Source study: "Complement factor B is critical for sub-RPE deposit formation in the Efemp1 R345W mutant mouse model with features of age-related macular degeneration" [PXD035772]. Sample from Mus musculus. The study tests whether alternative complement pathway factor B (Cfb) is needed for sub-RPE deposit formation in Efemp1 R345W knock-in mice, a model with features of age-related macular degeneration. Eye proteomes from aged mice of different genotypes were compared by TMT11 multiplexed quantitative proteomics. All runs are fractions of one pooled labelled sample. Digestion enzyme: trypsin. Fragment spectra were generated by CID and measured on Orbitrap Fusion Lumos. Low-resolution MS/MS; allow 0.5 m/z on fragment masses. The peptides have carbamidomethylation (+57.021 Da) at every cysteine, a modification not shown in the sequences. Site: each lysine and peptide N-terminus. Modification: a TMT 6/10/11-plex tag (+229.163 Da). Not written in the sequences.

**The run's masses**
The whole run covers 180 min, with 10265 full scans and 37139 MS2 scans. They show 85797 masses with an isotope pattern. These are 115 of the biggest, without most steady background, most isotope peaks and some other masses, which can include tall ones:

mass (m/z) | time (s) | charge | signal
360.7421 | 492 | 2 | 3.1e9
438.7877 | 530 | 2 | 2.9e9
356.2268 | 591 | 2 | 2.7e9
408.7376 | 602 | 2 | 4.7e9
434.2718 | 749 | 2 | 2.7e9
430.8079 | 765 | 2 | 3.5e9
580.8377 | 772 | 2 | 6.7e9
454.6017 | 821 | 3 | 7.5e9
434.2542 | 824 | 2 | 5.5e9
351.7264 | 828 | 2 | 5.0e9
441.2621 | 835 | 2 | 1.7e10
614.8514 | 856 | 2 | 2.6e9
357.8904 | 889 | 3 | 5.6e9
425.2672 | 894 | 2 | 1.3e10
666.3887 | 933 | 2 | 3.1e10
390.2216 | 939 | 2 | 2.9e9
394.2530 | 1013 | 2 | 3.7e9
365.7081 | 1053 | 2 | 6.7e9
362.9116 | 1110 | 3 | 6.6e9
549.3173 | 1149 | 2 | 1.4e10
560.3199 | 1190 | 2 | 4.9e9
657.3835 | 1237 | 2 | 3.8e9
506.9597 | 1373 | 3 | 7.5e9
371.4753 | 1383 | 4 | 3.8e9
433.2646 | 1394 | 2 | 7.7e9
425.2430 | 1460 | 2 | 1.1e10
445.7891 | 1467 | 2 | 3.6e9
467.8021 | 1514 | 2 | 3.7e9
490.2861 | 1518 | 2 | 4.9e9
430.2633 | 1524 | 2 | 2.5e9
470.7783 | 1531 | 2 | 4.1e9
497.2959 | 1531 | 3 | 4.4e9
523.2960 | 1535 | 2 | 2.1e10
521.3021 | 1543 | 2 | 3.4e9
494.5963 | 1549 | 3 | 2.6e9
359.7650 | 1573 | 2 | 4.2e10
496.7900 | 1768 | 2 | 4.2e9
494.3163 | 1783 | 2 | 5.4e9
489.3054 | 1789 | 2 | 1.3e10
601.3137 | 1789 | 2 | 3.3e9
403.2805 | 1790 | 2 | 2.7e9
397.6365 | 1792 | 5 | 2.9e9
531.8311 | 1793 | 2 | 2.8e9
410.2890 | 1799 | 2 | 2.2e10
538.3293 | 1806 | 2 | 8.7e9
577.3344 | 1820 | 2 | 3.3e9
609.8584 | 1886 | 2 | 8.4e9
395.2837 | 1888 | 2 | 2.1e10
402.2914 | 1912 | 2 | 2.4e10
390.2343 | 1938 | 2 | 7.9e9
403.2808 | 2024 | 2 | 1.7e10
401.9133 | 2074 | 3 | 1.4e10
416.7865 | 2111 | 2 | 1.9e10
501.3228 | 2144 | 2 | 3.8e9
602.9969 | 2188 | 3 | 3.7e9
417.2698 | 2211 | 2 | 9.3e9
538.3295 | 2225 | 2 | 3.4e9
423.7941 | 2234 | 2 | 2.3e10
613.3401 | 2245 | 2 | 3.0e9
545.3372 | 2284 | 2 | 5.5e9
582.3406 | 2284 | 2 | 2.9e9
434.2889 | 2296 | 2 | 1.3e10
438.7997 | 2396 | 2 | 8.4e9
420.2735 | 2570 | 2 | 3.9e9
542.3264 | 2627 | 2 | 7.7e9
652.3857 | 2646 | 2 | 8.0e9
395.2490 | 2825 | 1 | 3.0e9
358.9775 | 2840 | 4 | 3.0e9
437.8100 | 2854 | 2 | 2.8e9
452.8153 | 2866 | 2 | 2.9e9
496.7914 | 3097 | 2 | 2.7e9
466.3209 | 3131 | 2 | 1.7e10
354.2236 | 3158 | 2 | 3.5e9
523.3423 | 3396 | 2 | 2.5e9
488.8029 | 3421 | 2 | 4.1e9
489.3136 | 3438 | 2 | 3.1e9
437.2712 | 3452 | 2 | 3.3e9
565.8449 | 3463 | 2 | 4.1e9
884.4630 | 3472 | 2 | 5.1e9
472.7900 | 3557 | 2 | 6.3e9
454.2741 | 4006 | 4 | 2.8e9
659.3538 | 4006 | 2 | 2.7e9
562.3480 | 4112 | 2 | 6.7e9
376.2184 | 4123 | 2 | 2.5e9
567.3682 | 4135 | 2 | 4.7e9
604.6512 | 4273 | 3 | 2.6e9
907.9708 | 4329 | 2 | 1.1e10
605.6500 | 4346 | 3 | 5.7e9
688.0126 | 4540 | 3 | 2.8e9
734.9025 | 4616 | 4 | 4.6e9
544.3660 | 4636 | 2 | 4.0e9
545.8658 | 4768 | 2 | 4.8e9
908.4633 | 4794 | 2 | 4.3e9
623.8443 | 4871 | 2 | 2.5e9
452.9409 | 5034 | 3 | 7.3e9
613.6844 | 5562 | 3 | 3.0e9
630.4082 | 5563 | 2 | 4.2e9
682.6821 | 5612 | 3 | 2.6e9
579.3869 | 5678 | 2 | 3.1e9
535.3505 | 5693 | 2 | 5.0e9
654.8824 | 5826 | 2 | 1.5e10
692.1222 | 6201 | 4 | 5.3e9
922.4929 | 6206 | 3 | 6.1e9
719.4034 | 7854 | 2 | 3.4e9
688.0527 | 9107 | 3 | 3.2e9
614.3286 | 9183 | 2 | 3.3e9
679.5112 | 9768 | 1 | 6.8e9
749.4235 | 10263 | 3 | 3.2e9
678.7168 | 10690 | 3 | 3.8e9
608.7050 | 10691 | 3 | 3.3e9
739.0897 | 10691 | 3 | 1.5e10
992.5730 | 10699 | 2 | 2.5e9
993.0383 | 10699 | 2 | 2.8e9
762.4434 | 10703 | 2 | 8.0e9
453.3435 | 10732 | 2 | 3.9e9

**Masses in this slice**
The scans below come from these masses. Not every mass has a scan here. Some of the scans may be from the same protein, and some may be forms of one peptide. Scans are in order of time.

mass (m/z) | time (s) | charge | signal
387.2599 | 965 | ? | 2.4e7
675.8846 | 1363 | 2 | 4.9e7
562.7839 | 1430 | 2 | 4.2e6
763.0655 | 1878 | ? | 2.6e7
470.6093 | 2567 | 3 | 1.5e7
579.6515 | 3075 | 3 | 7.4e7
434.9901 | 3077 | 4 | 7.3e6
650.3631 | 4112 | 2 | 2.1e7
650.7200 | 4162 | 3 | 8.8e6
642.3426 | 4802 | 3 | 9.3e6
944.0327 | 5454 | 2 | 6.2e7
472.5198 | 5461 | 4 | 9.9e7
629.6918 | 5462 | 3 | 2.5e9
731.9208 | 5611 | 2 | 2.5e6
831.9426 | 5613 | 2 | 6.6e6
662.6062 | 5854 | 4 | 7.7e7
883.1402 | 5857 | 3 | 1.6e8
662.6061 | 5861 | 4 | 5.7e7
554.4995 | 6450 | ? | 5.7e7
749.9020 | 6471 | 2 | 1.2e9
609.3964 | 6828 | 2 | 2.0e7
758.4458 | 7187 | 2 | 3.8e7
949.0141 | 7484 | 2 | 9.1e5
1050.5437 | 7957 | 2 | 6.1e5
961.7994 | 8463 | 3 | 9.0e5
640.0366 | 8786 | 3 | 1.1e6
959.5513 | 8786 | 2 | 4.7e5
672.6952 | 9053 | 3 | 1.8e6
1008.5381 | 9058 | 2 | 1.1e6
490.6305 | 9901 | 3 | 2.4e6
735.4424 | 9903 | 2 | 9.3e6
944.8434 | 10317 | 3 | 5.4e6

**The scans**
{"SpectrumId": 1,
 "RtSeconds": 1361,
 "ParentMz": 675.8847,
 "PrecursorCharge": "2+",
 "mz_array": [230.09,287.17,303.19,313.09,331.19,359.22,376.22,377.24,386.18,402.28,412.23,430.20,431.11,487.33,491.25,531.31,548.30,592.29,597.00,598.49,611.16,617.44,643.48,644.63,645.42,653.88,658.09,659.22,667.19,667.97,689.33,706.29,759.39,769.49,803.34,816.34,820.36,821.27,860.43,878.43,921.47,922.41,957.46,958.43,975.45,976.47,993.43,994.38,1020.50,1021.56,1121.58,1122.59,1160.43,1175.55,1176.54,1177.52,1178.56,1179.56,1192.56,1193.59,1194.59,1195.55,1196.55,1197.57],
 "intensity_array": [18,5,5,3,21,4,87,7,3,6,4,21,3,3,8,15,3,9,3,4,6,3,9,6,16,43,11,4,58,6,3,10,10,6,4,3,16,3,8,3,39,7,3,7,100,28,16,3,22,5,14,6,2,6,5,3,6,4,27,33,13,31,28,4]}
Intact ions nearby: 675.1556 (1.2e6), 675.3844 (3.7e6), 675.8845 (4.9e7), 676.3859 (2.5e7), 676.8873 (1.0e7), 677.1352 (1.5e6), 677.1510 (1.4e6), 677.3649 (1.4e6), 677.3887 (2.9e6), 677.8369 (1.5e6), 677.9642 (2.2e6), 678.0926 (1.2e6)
Peptide candidates: {"TVTNNTDK": "very strong, 99%"}
Annotation:
975.45,b7+
376.22,y1+
667.19,precursor-H2O++
921.47,y6+
976.47,b7+ M+1
1020.50,y7+
331.19,b1+
430.20,b2+
820.36,y5+
645.42,b4+
531.31,b3+
706.29,y4+
759.39,b5+
592.29,y3+
491.25,y2+
860.43,b6+
922.41,y6+ M+1
958.43,b7-NH3+
377.24,y1+ M+1
402.28,a2+
1021.56,y7+ M+1
303.19,a1+
412.23,b2-H2O+
803.34,y5-NH3+
359.22,y1-NH3+
957.46,b7-H2O+
689.33,y4-NH3+
821.27,y5+ M+1
431.11,b2+ M+1

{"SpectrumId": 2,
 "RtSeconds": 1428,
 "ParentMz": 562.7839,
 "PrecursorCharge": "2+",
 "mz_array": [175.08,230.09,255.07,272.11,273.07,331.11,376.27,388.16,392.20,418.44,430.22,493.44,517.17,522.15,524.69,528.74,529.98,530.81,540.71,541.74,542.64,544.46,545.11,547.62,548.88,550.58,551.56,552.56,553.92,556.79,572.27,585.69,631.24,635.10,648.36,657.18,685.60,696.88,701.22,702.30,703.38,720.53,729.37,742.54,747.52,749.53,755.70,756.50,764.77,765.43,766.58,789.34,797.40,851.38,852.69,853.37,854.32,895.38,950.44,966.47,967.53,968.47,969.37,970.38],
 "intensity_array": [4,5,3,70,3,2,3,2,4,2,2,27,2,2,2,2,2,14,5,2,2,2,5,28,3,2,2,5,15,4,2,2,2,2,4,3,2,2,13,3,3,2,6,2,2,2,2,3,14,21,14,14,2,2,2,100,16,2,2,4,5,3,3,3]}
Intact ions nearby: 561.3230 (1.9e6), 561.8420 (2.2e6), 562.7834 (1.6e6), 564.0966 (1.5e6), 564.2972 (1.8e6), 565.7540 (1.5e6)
Peptide candidates: {"EFEMSPR": "moderate, 70%"}
Annotation:
853.37,b5+
272.11,y2+
854.32,b5+ M+1
553.92,precursor-H2O++
175.08,y1+
255.07,y2-NH3+
950.44,b6+
331.11,a1+

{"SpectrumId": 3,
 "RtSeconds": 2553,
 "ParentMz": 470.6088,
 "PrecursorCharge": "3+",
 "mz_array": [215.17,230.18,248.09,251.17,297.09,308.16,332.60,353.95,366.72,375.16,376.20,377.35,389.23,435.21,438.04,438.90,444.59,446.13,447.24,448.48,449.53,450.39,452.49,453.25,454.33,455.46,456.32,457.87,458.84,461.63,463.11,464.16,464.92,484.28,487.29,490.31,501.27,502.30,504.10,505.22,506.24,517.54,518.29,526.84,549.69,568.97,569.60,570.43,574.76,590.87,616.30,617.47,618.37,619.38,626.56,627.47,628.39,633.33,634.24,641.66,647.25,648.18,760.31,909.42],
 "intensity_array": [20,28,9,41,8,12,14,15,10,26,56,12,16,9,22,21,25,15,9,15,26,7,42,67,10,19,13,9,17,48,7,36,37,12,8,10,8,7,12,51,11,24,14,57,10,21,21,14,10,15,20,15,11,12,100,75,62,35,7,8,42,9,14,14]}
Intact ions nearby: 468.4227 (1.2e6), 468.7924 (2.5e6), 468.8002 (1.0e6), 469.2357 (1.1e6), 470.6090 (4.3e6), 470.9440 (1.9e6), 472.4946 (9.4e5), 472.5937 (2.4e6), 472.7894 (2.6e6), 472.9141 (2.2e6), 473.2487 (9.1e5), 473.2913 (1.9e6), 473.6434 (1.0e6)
Peptide candidates: {"RDYIQEK": "very strong, 98%"}
Annotation:
453.25,b5++
376.20,y1+
505.22,y2+
647.25,b3-NH3+
251.17,b2++
464.92,precursor-H2O+++
633.33,y3+
616.30,y3-NH3+
455.46,y5++
389.23,b4++
909.42,y5+
332.60,b3++
377.35,y1+ M+1
484.28,b2-NH3+
506.24,y2+ M+1
648.18,b3-NH3+ M+1
487.29,y2-H2O+
501.27,b2+
634.24,y3+ M+1

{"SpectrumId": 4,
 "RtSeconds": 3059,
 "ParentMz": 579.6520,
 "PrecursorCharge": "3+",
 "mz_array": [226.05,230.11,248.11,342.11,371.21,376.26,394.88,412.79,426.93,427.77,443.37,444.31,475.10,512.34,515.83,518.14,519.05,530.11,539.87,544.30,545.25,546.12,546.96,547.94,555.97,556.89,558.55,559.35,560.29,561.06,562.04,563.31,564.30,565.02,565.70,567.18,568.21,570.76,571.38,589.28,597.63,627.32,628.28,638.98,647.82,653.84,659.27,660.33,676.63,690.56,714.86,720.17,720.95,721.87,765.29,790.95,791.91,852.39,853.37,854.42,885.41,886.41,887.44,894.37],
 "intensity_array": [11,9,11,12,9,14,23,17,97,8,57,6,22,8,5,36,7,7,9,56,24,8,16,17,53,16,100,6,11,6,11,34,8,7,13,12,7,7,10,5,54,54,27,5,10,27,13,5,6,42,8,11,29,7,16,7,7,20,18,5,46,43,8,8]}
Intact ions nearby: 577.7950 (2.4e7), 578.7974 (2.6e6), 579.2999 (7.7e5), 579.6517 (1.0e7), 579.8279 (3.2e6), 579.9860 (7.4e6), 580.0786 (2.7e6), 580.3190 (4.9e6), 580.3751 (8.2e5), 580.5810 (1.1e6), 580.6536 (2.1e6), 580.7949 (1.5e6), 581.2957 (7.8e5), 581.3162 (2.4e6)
Peptide candidates: {"LM[Oxidation]HPQPEDPAK": "very strong, 98%"}
Annotation:
426.93,b5++
443.37,y6++
544.30,y3+
597.63,b8++
627.32,b3+
555.97,y8++
885.41,y6+
628.28,b3+ M+1
545.25,y3+ M+1
394.88,y5++
475.10,b6++
852.39,b5+
376.26,y1+
659.27,y4+
539.87,b7++
660.33,y4+ M+1

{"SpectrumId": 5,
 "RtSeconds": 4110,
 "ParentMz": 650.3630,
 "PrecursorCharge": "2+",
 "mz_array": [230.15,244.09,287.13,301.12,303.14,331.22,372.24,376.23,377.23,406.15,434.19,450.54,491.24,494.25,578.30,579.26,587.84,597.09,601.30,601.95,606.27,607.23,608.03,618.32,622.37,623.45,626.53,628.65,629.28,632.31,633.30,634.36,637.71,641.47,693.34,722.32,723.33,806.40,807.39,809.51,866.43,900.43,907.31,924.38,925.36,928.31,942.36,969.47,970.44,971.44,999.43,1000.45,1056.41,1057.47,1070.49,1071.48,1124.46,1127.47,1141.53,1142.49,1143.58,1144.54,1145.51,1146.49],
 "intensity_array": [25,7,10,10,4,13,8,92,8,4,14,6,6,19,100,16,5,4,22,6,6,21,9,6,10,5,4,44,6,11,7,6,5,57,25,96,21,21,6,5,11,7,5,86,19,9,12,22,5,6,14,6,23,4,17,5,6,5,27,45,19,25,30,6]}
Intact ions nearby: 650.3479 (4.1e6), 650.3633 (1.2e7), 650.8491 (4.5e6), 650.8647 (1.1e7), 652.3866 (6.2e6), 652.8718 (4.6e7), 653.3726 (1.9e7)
Peptide candidates: {"TYLDSDK": "very strong, 99%"}
Annotation:
578.30,y3+
722.32,b4+
376.23,y1+
924.38,b6+
641.47,precursor-H2O++
693.34,y4+
969.47,y6+
723.33,b4+ M+1
806.40,y5+
607.23,b3+
494.25,b2+
925.36,b6+ M+1
331.22,b1+
377.23,y1+ M+1
807.39,y5+ M+1
491.24,y2+
970.44,y6+ M+1
809.51,b5+
303.14,a1+

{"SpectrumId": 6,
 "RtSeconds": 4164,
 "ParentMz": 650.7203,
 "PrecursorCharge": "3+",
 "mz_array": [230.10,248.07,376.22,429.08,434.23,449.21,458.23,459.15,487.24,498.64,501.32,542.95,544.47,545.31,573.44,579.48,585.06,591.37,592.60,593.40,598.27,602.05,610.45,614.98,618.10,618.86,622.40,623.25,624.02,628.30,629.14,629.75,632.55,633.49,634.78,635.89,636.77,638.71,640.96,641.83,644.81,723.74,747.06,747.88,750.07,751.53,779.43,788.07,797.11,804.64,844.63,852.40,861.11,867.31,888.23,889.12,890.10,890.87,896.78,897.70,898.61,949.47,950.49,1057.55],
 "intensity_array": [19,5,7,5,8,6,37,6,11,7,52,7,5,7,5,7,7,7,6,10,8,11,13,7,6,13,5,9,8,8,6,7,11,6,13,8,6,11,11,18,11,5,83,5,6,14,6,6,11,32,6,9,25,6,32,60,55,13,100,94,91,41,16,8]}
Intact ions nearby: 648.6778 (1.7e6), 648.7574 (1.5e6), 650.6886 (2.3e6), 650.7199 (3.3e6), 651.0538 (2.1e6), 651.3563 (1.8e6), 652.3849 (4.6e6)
Peptide candidates: {"IDSVKPSSSSQK": "very strong, 99%"}
Annotation:
747.06,y10++
501.32,b5++
949.47,y7+
458.23,b2+
804.64,y11++
950.49,y7+ M+1
487.24,y2-NH3+
593.40,b7++
852.40,y6+
376.22,y1+
591.37,y3+
545.31,b3+
459.15,b2+ M+1
788.07,b11++

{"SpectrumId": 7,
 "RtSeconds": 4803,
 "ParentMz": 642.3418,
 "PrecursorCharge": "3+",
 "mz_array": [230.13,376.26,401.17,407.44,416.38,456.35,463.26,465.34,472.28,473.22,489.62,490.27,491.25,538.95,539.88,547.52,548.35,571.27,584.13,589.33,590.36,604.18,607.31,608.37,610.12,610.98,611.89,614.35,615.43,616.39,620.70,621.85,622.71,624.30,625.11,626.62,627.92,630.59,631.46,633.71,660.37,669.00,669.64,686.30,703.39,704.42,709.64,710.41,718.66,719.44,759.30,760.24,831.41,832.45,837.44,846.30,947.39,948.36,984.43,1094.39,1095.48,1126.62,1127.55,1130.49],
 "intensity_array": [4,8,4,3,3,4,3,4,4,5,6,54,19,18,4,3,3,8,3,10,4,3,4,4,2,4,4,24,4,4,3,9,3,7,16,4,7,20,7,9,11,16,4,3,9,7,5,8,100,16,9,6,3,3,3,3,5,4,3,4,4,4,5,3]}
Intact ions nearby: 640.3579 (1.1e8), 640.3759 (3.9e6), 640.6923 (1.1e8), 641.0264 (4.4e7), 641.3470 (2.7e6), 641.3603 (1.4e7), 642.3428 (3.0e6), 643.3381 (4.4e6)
Peptide candidates: {"NDSNVSTFQNVNK": "very strong, 99%"}
Annotation:
718.66,b11++
490.27,y2+
491.25,y2+ M+1
538.95,b8-H2O++
669.00,b10++
660.37,b4+
589.33,y3+
703.39,y4+
633.71,y9++
759.30,b5+
571.27,y3-H2O+
376.26,y1+
947.39,b7+
473.22,y2-NH3+
590.36,y3+ M+1
472.28,y2-H2O+
846.30,b6+
831.41,y5+

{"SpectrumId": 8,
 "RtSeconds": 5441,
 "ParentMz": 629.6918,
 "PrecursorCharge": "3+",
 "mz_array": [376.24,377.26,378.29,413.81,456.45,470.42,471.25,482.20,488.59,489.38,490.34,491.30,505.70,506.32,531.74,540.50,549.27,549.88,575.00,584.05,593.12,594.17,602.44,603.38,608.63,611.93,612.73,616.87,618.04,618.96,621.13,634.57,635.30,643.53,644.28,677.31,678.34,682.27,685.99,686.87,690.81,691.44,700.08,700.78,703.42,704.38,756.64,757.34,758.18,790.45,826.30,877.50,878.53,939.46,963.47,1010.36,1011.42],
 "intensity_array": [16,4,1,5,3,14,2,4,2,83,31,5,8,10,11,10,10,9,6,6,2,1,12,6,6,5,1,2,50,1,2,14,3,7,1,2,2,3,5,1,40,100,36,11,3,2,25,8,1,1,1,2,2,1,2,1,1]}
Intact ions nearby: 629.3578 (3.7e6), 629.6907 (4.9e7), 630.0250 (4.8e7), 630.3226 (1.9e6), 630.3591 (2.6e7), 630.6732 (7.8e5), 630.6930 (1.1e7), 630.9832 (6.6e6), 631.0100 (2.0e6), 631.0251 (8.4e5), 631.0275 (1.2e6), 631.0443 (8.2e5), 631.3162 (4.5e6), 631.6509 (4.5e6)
Peptide candidates: {"HEDTNLASSTIIK": "very strong, 99%"}
Annotation:
489.38,y2+
690.81,b11-H2O++
700.08,b11++
490.34,y2+ M+1
756.64,b12++
376.24,y1+
634.57,b10-H2O++
470.42,b6++
602.44,y3+
531.74,y8++
540.50,b8-H2O++
549.27,b8++
505.70,b7++
643.53,b10++
603.38,y3+ M+1
413.81,b5++
377.26,y1+ M+1
703.42,y4+
877.50,y6+
704.38,y4+ M+1
878.53,y6+ M+1

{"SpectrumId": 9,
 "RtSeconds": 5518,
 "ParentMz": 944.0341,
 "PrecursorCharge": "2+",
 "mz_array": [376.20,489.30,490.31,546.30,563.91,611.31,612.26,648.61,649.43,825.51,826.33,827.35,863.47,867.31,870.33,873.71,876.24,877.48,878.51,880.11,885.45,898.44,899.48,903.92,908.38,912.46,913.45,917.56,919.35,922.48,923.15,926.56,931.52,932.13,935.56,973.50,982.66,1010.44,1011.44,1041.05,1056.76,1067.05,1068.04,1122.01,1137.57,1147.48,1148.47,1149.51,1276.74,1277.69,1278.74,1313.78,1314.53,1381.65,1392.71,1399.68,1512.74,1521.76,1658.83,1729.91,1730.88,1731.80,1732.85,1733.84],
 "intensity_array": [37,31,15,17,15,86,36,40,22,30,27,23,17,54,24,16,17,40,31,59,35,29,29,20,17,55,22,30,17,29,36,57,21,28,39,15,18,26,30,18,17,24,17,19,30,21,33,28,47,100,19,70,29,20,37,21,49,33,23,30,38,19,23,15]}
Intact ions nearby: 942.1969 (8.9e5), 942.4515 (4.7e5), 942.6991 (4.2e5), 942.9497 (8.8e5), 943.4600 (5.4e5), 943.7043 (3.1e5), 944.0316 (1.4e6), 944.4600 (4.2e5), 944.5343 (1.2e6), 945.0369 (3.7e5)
The same neutral mass as scan 8, at another charge. Shared peaks include scan 8's y1+, y2+ and y6+.
Peptide candidates: {"HEDTNLASSTIIK": "strong, 90%"}
Annotation:
611.31,b3+
1276.74,y10+
877.48,y6+
376.20,y1+
612.26,b3+ M+1
489.30,y2+
922.48,b6-NH3+
826.33,b5+
1010.44,b7+
931.52,y7-NH3+
1381.65,b11-NH3+

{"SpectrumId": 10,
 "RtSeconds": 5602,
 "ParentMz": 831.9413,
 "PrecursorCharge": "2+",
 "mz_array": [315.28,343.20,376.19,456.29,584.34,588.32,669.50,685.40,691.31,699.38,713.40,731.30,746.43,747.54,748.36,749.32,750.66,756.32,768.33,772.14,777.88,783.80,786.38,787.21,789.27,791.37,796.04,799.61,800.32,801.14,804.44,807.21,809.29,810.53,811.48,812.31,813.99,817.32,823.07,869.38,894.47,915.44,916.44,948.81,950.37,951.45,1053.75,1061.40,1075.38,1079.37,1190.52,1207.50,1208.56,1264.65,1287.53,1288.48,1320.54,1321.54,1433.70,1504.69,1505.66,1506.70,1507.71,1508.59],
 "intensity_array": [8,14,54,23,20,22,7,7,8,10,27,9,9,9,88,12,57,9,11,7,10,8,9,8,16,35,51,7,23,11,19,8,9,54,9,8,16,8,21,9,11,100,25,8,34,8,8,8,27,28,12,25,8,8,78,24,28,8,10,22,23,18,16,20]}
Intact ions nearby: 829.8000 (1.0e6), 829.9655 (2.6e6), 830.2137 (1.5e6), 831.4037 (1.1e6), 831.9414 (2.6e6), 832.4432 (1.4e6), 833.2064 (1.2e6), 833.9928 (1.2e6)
Peptide candidates: {"LLQESDCPDK": "very strong, 99%"}
Annotation:
915.44,b6+
748.36,y4+
1287.53,b9+
376.19,y1+
950.37,y6+
1320.54,y9+
1079.37,y7+
713.40,b4+
1075.38,b7+
1207.50,y8+
916.44,b6+ M+1
1288.48,b9+ M+1
456.29,b2+
800.32,b5+
588.32,y3+
823.07,precursor-H2O++
584.34,b3+
343.20,b1+
749.32,y4+ M+1
801.14,b5+ M+1
731.30,y4-NH3+
1321.54,y9+ M+1
1208.56,y8+ M+1
315.28,a1+
951.45,y6+ M+1
1061.40,y7-H2O+
685.40,a4+

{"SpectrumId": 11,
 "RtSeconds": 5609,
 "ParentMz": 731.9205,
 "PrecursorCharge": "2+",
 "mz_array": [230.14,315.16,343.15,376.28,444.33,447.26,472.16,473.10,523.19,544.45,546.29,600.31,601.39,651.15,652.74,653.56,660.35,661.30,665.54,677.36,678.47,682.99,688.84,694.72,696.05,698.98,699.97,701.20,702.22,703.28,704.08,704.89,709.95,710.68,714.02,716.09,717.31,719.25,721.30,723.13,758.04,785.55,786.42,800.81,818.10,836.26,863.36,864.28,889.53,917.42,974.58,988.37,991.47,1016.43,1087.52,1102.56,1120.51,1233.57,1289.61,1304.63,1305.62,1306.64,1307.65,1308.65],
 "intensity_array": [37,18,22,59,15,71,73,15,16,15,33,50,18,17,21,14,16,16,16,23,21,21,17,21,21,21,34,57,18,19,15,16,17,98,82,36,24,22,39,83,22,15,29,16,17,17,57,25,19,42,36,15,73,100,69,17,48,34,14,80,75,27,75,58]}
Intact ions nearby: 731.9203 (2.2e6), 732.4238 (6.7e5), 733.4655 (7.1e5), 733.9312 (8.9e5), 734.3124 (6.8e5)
Peptide candidates: {"LEQEGMVAK": "very strong, 99%"}
Annotation:
1016.43,b7+
723.13,precursor-H2O++
991.47,y7+
472.16,b2+
447.26,y2+
1087.52,b8+
376.28,y1+
863.36,y6+
600.31,b3+
1120.51,y8+
917.42,b6+
546.29,y3+
786.42,b5+
864.28,y6+ M+1
677.36,y4+
343.15,b1+
601.39,b3+ M+1
315.16,a1+
660.35,y4-NH3+
473.10,b2+ M+1
444.33,a2+

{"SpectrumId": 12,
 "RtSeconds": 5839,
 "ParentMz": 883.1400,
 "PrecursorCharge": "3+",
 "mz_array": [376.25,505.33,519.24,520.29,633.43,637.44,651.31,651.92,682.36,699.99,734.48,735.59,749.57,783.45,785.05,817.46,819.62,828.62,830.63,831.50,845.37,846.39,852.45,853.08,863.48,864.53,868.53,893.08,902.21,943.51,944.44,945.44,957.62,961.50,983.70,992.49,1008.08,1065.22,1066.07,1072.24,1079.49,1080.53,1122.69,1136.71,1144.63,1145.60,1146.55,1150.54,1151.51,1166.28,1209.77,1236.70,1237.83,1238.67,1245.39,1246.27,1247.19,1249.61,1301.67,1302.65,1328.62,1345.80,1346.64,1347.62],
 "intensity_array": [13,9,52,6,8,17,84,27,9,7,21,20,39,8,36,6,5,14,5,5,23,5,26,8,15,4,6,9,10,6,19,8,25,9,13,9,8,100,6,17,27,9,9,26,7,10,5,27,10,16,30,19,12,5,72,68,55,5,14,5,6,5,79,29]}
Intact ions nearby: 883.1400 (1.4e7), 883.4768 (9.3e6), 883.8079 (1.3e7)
Peptide candidates: {"SSDYYVKPVASEETQEK": "very strong, 99%"}
Annotation:
1065.22,y14++
651.31,b7++
1346.64,y10+
519.24,b3+
749.57,b9++
785.05,b10++
1347.62,y10+ M+1
1079.49,y7+
1150.54,y8+
1136.71,b16++
852.45,y11++
957.62,b13++
845.37,b5+
734.48,y4+
944.44,b6+
1072.24,b15++
1166.28,y16++
863.48,y5+
828.62,b11++
1301.67,b7+
983.70,y13++
376.25,y1+
902.21,y12++
1151.51,y8+ M+1
505.33,y2+
893.08,b12++ or y12-H2O++
992.49,y6+
1080.53,y7+ M+1
682.36,b4+
1122.69,y15++
633.43,y3+
1008.08,b14++
945.44,b6+ M+1
699.99,b8++
1328.62,y10-H2O+
520.29,b3+ M+1
817.46,a5+
1302.65,b7+ M+1
1249.61,y9+
819.62,b11-H2O++
864.53,y5+ M+1

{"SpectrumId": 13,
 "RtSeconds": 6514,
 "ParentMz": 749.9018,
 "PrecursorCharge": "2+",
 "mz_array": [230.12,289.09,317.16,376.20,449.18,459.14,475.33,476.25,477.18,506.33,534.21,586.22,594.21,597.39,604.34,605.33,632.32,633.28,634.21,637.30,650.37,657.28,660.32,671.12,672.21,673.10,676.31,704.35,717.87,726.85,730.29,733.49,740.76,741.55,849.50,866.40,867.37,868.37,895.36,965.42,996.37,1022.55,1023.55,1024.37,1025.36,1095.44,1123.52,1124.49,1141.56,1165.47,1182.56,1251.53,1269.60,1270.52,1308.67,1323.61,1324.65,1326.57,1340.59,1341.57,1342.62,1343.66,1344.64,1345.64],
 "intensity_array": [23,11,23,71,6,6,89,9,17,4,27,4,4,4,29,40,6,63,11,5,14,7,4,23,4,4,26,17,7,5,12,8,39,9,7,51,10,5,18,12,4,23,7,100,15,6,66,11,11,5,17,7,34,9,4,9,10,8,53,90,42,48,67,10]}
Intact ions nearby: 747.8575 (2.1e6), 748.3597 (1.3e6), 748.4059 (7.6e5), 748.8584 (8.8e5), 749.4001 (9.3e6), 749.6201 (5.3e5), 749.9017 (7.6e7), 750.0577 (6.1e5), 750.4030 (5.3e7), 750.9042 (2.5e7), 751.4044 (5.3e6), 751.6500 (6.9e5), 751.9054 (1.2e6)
Peptide candidates: {"SCGVDFEVK": "very strong, 99%"}
Annotation:
1024.37,b7+
475.33,y2+
376.20,y1+
1123.52,b8+
633.28,b4+
866.40,y5+
740.76,precursor-H2O++
604.34,y3+
534.21,b3+
1022.55,y7+
317.16,b1+
895.36,b6+
477.18,b2+
1182.56,y8+
1025.36,b7+ M+1
965.42,y6+
730.29,b5-H2O+
289.09,a1+
1124.49,b8+ M+1
634.21,b4+ M+1
867.37,y5+ M+1
476.25,y2+ M+1
733.49,y4-H2O+
1023.55,y7+ M+1
849.50,y5-NH3+
1095.44,a8+
449.18,a2+
459.14,b2-H2O+
1165.47,y8-NH3+
506.33,a3+
996.37,a7+

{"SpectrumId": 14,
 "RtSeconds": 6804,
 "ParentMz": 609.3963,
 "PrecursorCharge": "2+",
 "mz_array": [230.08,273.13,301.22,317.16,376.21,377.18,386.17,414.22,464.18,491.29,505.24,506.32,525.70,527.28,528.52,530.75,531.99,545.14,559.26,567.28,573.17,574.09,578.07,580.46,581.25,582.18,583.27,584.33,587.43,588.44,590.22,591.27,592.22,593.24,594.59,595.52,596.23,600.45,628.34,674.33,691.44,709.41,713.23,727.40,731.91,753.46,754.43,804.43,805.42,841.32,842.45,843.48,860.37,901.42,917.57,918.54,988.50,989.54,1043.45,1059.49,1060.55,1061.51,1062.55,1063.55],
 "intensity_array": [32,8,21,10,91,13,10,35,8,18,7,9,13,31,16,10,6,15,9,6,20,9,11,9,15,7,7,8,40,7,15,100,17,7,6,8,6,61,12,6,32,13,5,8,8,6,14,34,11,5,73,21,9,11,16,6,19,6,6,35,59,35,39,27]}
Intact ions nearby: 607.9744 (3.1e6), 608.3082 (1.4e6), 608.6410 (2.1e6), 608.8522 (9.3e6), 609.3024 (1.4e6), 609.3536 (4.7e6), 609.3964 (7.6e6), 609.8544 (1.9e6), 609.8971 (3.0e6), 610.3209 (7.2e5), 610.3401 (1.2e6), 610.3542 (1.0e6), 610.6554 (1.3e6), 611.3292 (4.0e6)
Peptide candidates: {"AILTVDK": "strong, 95%"}
Annotation:
376.21,y1+
842.45,b6+
600.45,precursor-H2O++
414.22,b2+
804.43,y5+
691.44,y4+
527.28,b3+
301.22,b1+
843.48,b6+ M+1
491.29,y2+
917.57,y6+
590.22,y3+
377.18,y1+ M+1
709.41,b5-H2O+
628.34,b4+
805.42,y5+ M+1
386.17,a2+
273.13,a1+
727.40,b5+
674.33,y4-NH3+
918.54,y6+ M+1

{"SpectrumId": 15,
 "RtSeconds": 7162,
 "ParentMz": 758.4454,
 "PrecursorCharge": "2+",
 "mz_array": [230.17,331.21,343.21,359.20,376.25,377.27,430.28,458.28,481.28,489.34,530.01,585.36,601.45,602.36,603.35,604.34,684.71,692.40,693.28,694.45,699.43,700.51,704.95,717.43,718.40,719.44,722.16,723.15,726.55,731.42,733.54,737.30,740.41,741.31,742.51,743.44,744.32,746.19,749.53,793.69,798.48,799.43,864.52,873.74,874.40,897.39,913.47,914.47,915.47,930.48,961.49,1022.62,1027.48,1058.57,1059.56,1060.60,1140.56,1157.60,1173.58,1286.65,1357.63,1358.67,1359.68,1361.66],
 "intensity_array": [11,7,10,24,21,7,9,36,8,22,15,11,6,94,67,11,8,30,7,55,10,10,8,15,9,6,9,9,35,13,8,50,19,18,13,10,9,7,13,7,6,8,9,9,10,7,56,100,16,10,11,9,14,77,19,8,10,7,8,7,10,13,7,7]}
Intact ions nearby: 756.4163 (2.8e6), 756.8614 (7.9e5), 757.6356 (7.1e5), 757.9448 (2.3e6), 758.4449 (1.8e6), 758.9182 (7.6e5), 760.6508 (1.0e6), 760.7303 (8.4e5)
Peptide candidates: {"EVPPPYDIK": "very strong, 99%"}
Annotation:
1058.57,y7+
458.28,b2+
359.20,b1+
489.34,y2+
376.25,y1+
1059.56,y7+ M+1
530.01,y7++
1027.48,b7+
731.42,b5-H2O+
604.34,y3+
961.49,y6+
1140.56,b8+
430.28,a2+
864.52,y5+
481.28,y6++
1157.60,y8+
331.21,a1+
377.27,y1+ M+1

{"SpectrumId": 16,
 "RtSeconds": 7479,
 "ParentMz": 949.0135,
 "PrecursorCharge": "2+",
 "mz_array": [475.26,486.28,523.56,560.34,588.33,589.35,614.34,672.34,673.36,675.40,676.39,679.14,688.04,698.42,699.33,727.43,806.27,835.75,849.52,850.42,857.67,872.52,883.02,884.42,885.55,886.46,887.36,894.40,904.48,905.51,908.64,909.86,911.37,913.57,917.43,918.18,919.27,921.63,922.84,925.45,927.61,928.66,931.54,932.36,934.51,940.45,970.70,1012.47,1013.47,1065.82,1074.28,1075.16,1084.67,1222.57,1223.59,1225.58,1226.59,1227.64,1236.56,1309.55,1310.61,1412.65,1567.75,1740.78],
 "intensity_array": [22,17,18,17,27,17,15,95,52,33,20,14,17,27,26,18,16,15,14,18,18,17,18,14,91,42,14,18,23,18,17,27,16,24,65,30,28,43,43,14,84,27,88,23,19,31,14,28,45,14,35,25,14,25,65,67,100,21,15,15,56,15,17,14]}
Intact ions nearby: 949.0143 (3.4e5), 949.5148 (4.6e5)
Peptide candidates: {"TSGISPLPQDGELTPR": "moderate, 65%"}
Annotation:
672.34,y6+
885.55,b7+
1225.58,b10+
673.36,y6+ M+1
886.46,b7+ M+1
675.40,b5+
940.45,precursor-H2O++
1012.47,y9+
588.33,b4+
1222.57,y11+
475.26,b3+
486.28,y4+
560.34,a4+
1309.55,y12+

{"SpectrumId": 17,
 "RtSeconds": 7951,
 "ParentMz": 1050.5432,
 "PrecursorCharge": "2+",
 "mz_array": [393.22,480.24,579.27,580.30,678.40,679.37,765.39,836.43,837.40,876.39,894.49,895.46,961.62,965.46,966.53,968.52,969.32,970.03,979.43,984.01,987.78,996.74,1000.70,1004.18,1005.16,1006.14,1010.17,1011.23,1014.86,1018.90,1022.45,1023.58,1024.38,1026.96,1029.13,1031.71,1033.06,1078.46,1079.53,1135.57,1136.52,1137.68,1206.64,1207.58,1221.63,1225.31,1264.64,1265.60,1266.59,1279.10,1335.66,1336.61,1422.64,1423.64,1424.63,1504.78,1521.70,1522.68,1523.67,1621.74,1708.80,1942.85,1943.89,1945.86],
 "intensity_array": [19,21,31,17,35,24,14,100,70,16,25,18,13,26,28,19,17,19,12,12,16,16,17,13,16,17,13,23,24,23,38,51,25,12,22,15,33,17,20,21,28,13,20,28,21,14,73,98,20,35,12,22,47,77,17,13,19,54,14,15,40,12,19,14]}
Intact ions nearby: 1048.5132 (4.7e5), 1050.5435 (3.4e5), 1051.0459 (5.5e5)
Peptide candidates: {"YSVVSEQLEPAAASTYR": "very strong, 99%"}
Annotation:
836.43,y8+
1264.64,b9+
1422.64,y13+
1022.45,b7+
678.40,b4+
579.27,b3+
965.46,y9+
894.49,b6+
480.24,b2+
1135.57,b8+
1206.64,y11+
1521.70,y14+
393.22,b1+
895.46,b6+ M+1
1078.46,y10+
876.39,b6-H2O+
765.39,b5+
1504.78,y14-NH3+
1335.66,y12+

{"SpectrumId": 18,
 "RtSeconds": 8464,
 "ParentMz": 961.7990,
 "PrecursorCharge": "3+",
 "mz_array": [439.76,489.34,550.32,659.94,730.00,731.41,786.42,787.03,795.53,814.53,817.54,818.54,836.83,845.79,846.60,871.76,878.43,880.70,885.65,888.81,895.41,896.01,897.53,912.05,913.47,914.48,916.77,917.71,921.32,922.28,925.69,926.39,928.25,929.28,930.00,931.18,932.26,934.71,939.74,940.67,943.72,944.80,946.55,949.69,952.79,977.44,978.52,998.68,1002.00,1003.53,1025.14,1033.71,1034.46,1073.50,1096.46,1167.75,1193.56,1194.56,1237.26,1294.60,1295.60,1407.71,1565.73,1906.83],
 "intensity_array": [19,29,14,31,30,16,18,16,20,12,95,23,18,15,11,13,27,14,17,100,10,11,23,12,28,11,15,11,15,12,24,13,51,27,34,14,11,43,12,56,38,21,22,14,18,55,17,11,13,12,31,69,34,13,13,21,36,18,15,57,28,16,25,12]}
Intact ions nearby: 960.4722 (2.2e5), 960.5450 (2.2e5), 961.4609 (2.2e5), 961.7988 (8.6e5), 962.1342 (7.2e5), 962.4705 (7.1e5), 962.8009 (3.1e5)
Peptide candidates: {"YNSHM[Oxidation]VPEDGTLTCSEPGIYVLR": "very strong, 99%"}
Annotation:
817.54,y7+
1033.71,y9+
1294.60,y11+
977.44,b6+
1193.56,y10+
1025.14,b16-H2O++
659.94,b9++
730.00,b11-H2O++
489.34,b6++ or b2-H2O+
1295.60,y11+ M+1
878.43,b5+
1565.73,y14+
818.54,y7+ M+1
946.55,y8+
1167.75,b19++
795.53,b12++
439.76,b5++
1194.56,y10+ M+1
786.42,b12-H2O++
978.52,b6+ M+1
731.41,b4+
1407.71,y12+
1237.26,y22-H2O++
845.79,b13++
550.32,y4+
926.39,b14++
1073.50,b17-H2O++
1906.83,y17+
1003.53,y18++

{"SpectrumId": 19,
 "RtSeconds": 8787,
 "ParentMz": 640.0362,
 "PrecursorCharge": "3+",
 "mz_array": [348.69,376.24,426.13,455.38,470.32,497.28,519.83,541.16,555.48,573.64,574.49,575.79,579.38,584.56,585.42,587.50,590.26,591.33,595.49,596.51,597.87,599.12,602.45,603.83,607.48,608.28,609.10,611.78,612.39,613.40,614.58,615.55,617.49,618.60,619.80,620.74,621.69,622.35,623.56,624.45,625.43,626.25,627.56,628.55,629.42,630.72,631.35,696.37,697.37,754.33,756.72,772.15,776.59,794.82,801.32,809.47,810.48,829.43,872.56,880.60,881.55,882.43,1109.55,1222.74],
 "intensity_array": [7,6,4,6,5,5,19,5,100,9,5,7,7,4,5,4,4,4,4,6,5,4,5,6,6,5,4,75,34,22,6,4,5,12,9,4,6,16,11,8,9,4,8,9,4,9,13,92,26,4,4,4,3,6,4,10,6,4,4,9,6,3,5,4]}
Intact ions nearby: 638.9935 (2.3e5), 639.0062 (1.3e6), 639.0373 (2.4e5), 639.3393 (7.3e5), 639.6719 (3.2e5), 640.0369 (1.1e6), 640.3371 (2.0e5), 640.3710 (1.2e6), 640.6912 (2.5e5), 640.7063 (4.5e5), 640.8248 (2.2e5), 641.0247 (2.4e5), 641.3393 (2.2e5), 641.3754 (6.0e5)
Peptide candidates: {"GVQVPAGAEAIPEPVVR": "strong, 90%"}
Annotation:
555.48,b10++
696.37,y6+
611.78,b11++
697.37,y6+ M+1
519.83,b9++
809.47,y7+
880.60,y8+
810.48,y7+ M+1
881.55,y8+ M+1
455.38,b8++
1109.55,b10+
470.32,y4+
1222.74,b11+
872.56,b16++

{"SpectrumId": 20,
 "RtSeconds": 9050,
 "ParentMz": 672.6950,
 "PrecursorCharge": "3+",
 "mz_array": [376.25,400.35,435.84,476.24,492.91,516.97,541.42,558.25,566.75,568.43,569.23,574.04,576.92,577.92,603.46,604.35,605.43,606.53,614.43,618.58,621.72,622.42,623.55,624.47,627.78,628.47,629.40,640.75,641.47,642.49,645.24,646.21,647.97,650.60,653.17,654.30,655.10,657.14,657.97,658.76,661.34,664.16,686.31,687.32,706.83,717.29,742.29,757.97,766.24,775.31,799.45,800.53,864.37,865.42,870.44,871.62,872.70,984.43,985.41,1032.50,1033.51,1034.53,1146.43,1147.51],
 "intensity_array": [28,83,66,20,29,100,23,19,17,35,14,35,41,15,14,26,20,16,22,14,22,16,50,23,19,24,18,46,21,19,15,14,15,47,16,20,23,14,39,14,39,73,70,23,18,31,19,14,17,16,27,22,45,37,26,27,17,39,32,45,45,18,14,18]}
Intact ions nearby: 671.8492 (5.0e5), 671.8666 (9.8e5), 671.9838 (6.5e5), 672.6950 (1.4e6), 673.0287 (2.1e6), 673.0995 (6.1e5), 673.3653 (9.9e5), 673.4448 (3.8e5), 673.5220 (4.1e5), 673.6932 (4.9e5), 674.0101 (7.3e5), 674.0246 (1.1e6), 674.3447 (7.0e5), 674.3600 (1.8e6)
Peptide candidates: {"NDVQIANPAFIQDSVR": "very strong, 99%"}
Annotation:
516.97,y9++
686.31,b4+
650.60,b10++
1032.50,y9+
864.37,y7+
576.92,b9++
984.43,b7+
574.04,y10++
717.29,y6+
799.45,b5+
604.35,y5+
870.44,b6+
687.32,b4+ M+1
541.42,b8++
641.47,b10-H2O++
476.24,y4+
558.25,b3+
706.83,b11++

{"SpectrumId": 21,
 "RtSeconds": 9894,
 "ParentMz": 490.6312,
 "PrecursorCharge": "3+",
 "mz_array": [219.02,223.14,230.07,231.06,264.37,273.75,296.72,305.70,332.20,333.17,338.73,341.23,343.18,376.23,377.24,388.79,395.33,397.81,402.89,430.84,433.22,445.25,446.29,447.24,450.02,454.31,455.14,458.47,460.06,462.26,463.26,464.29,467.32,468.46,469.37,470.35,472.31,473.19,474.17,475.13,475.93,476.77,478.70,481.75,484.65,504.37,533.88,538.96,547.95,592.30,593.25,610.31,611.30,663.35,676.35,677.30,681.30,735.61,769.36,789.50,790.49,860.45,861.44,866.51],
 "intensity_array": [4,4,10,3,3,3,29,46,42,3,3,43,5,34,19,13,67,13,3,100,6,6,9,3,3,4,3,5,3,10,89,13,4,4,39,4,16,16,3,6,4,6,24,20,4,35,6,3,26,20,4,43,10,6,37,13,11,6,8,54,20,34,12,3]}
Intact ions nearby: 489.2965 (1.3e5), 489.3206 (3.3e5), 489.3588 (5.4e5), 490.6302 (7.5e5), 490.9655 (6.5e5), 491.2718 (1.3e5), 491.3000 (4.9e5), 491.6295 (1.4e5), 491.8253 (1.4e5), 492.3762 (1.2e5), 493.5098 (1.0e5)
Peptide candidates: {"YLGLLAM[Oxidation]SK": "very strong, 99%"}
Annotation:
430.84,b6++
463.26,y2+
395.33,b5++
789.50,b5+
305.70,y3++
341.23,y4++
610.31,y3+
676.35,b4+
504.37,b7++
376.23,y1+
860.45,b6+
547.95,b8++
592.30,y3-H2O+
790.49,b5+ M+1
388.79,y5-H2O++
397.81,y5++
677.30,b4+ M+1
464.29,y2+ M+1
861.44,b6+ M+1
681.30,y4+
611.30,y3+ M+1
446.29,y2-NH3+
663.35,y4-H2O+
454.31,y6++
447.24,y2-NH3+ M+1
338.73,b4++

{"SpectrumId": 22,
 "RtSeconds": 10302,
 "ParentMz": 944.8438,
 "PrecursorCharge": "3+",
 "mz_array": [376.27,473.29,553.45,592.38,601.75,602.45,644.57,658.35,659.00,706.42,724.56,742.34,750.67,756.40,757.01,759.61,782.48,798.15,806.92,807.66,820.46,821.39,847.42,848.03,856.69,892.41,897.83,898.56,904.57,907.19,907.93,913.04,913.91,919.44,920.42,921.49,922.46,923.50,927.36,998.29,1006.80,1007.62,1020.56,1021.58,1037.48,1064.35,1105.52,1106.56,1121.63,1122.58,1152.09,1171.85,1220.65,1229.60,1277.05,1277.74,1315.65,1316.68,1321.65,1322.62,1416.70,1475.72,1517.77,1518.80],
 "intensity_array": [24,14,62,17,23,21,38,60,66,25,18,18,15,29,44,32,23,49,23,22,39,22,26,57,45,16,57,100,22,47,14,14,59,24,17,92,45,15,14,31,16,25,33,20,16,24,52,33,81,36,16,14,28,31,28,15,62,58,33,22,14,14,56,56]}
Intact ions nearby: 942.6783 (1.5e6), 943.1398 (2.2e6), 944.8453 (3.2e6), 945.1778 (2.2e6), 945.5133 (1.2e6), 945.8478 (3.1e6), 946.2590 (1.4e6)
Compared with scan 1, this peptide measures about 1481.75 Da heavier. The peaks in common include scan 1's y1+, y3+, y4+, y5+, y6+ and y7+.
Peptide candidates: {"EIYFHGEPIPVTVTVTNNTDK": "very strong, 99%"}
Annotation:
921.49,y6+
1121.63,y8+
1315.65,b9+
553.45,b7++
658.35,b9++
1316.68,b9+ M+1
1517.77,y12+
1518.80,y12+ M+1
1105.52,b7+
798.15,b12-H2O++
907.19,b14++
922.46,y6+ M+1
856.69,b13++
820.46,y5+
1122.58,y8+ M+1
1106.56,b7+ M+1
1321.65,y10+
1020.56,y7+
759.61,y12++
1229.60,b20++
756.40,b11++
1220.65,y9+
847.42,b13-H2O++
706.42,y4+
376.27,y1+
919.44,b5+
1064.35,b17++
601.75,b8++
806.92,b12++ or y13-H2O++
782.48,b4+
1322.62,y10+ M+1
821.39,y5+ M+1
1021.58,y7+ M+1
920.42,b5+ M+1
592.38,y3+
1171.85,b19++
473.29,y2-H2O+

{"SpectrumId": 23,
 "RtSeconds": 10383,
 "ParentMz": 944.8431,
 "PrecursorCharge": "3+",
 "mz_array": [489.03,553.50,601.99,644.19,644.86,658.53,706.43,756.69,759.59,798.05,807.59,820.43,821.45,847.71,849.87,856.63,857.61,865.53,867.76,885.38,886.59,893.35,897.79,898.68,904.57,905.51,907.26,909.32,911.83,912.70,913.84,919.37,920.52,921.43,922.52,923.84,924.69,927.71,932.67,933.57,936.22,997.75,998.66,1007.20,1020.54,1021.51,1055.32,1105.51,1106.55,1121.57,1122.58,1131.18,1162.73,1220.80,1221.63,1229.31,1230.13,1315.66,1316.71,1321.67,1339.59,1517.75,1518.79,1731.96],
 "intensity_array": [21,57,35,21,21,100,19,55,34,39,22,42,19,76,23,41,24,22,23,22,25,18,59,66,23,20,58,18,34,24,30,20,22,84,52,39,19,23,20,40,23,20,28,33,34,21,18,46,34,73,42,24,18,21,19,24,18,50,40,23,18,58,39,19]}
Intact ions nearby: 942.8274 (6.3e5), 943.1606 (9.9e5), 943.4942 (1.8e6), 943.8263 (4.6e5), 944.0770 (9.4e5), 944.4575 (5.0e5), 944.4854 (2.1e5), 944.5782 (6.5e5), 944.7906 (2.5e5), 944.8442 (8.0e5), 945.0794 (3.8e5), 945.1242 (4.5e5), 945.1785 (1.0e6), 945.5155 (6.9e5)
Same precursor as scan 22. The peaks in common include that scan's y4+, y5+, y6+, y7+, y8+, y10+, y12+ and y12++.
Peptide candidates: {"EIYFHGEPIPVTVTVTNNTDK": "very strong, 99%"}
Annotation:
658.53,b9++
921.43,y6+
1121.57,y8+
1517.75,y12+
907.26,b14++
553.50,b7++
756.69,b11++
922.52,y6+ M+1
1315.66,b9+
1105.51,b7+
1122.58,y8+ M+1
820.43,y5+
856.63,b13++
1316.71,b9+ M+1
1518.79,y12+ M+1
798.05,b12-H2O++
601.99,b8++
1020.54,y7+
759.59,y12++
1106.55,b7+ M+1
1007.20,b16++
1321.67,y10+
1021.51,y7+ M+1
489.03,b6++
919.37,b5+
706.43,y4+
821.45,y5+ M+1
1162.73,b19-H2O++

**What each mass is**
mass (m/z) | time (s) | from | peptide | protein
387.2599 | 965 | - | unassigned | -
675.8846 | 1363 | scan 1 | TVTNNTDK | Sag
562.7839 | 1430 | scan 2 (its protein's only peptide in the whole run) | EFEMSPR (uncertain) | Fgd6, if the peptide is right (rests on one peptide)
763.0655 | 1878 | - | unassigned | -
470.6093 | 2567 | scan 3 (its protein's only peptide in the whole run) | RDYIQEK | Trmt6 (rests on one peptide)
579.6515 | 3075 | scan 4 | LM[Oxidation]HPQPEDPAK | Sag
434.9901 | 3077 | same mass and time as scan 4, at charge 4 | LM[Oxidation]HPQPEDPAK | Sag
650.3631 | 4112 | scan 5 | TYLDSDK | Rp1
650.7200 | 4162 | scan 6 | IDSVKPSSSSQK | Rbbp6
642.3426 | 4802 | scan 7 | NDSNVSTFQNVNK | Rp1
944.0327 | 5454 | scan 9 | HEDTNLASSTIIK | Sag
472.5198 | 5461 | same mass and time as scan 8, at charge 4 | HEDTNLASSTIIK | Sag
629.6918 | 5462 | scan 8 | HEDTNLASSTIIK | Sag
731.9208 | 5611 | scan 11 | LEQEGMVAK | Parp4
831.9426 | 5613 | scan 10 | LLQESDCPDK | Rp1
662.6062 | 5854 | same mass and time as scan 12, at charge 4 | SSDYYVKPVASEETQEK | Sag
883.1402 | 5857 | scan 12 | SSDYYVKPVASEETQEK | Sag
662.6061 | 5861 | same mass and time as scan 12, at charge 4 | SSDYYVKPVASEETQEK | Sag
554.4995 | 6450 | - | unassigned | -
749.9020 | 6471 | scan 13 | SCGVDFEVK | Sag
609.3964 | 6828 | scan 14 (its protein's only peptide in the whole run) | AILTVDK | Anti-porcine VCAM mAb 2A2 heavy chain variable region (Q9Z1C6) (rests on one peptide)
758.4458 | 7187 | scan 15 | EVPPPYDIK | Rbbp6
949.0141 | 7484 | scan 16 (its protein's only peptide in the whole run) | TSGISPLPQDGELTPR (uncertain) | Rnf130, if the peptide is right (rests on one peptide)
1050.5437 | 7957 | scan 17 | YSVVSEQLEPAAASTYR | Pkp3
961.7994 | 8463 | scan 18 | YNSHM[Oxidation]VPEDGTLTCSEPGIYVLR | Sec14l2
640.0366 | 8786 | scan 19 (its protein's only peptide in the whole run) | GVQVPAGAEAIPEPVVR | Jade2 (rests on one peptide)
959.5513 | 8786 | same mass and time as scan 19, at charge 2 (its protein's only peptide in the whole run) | GVQVPAGAEAIPEPVVR | Jade2 (rests on one peptide)
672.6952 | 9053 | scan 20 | NDVQIANPAFIQDSVR | Parp4
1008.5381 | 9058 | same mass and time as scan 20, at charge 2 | NDVQIANPAFIQDSVR | Parp4
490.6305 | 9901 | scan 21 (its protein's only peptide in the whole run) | YLGLLAM[Oxidation]SK | Ap3d1 (rests on one peptide)
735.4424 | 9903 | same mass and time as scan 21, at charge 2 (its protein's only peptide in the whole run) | YLGLLAM[Oxidation]SK | Ap3d1 (rests on one peptide)
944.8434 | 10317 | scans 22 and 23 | EIYFHGEPIPVTVTVTNNTDK | Sag

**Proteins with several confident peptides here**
- Scans 1, 4, 8, 9, 12, 13, 22 and 23: 6 peptides of S-arrestin (Sag, P20443). These scans cover residues 143-151, 213-233, 252-268, 302-314 and 356-366 of its 403 residues.
- Scans 5, 7 and 10: 3 peptides of Oxygen-regulated protein 1 (Rp1, P56716). These scans cover residues 698-707, 1353-1365 and 1376-1382 of its 2095 residues.
- Scans 6 and 15: 2 peptides of E3 ubiquitin-protein ligase RBBP6 (Rbbp6, P97868). These scans cover residues 802-810 and 1070-1081 of its 1790 residues.
- Scans 11 and 20: 2 peptides of Protein mono-ADP-ribosyltransferase PARP4 (Parp4, E9PYK3). These scans cover residues 67-82 and 1886-1894 of its 1969 residues.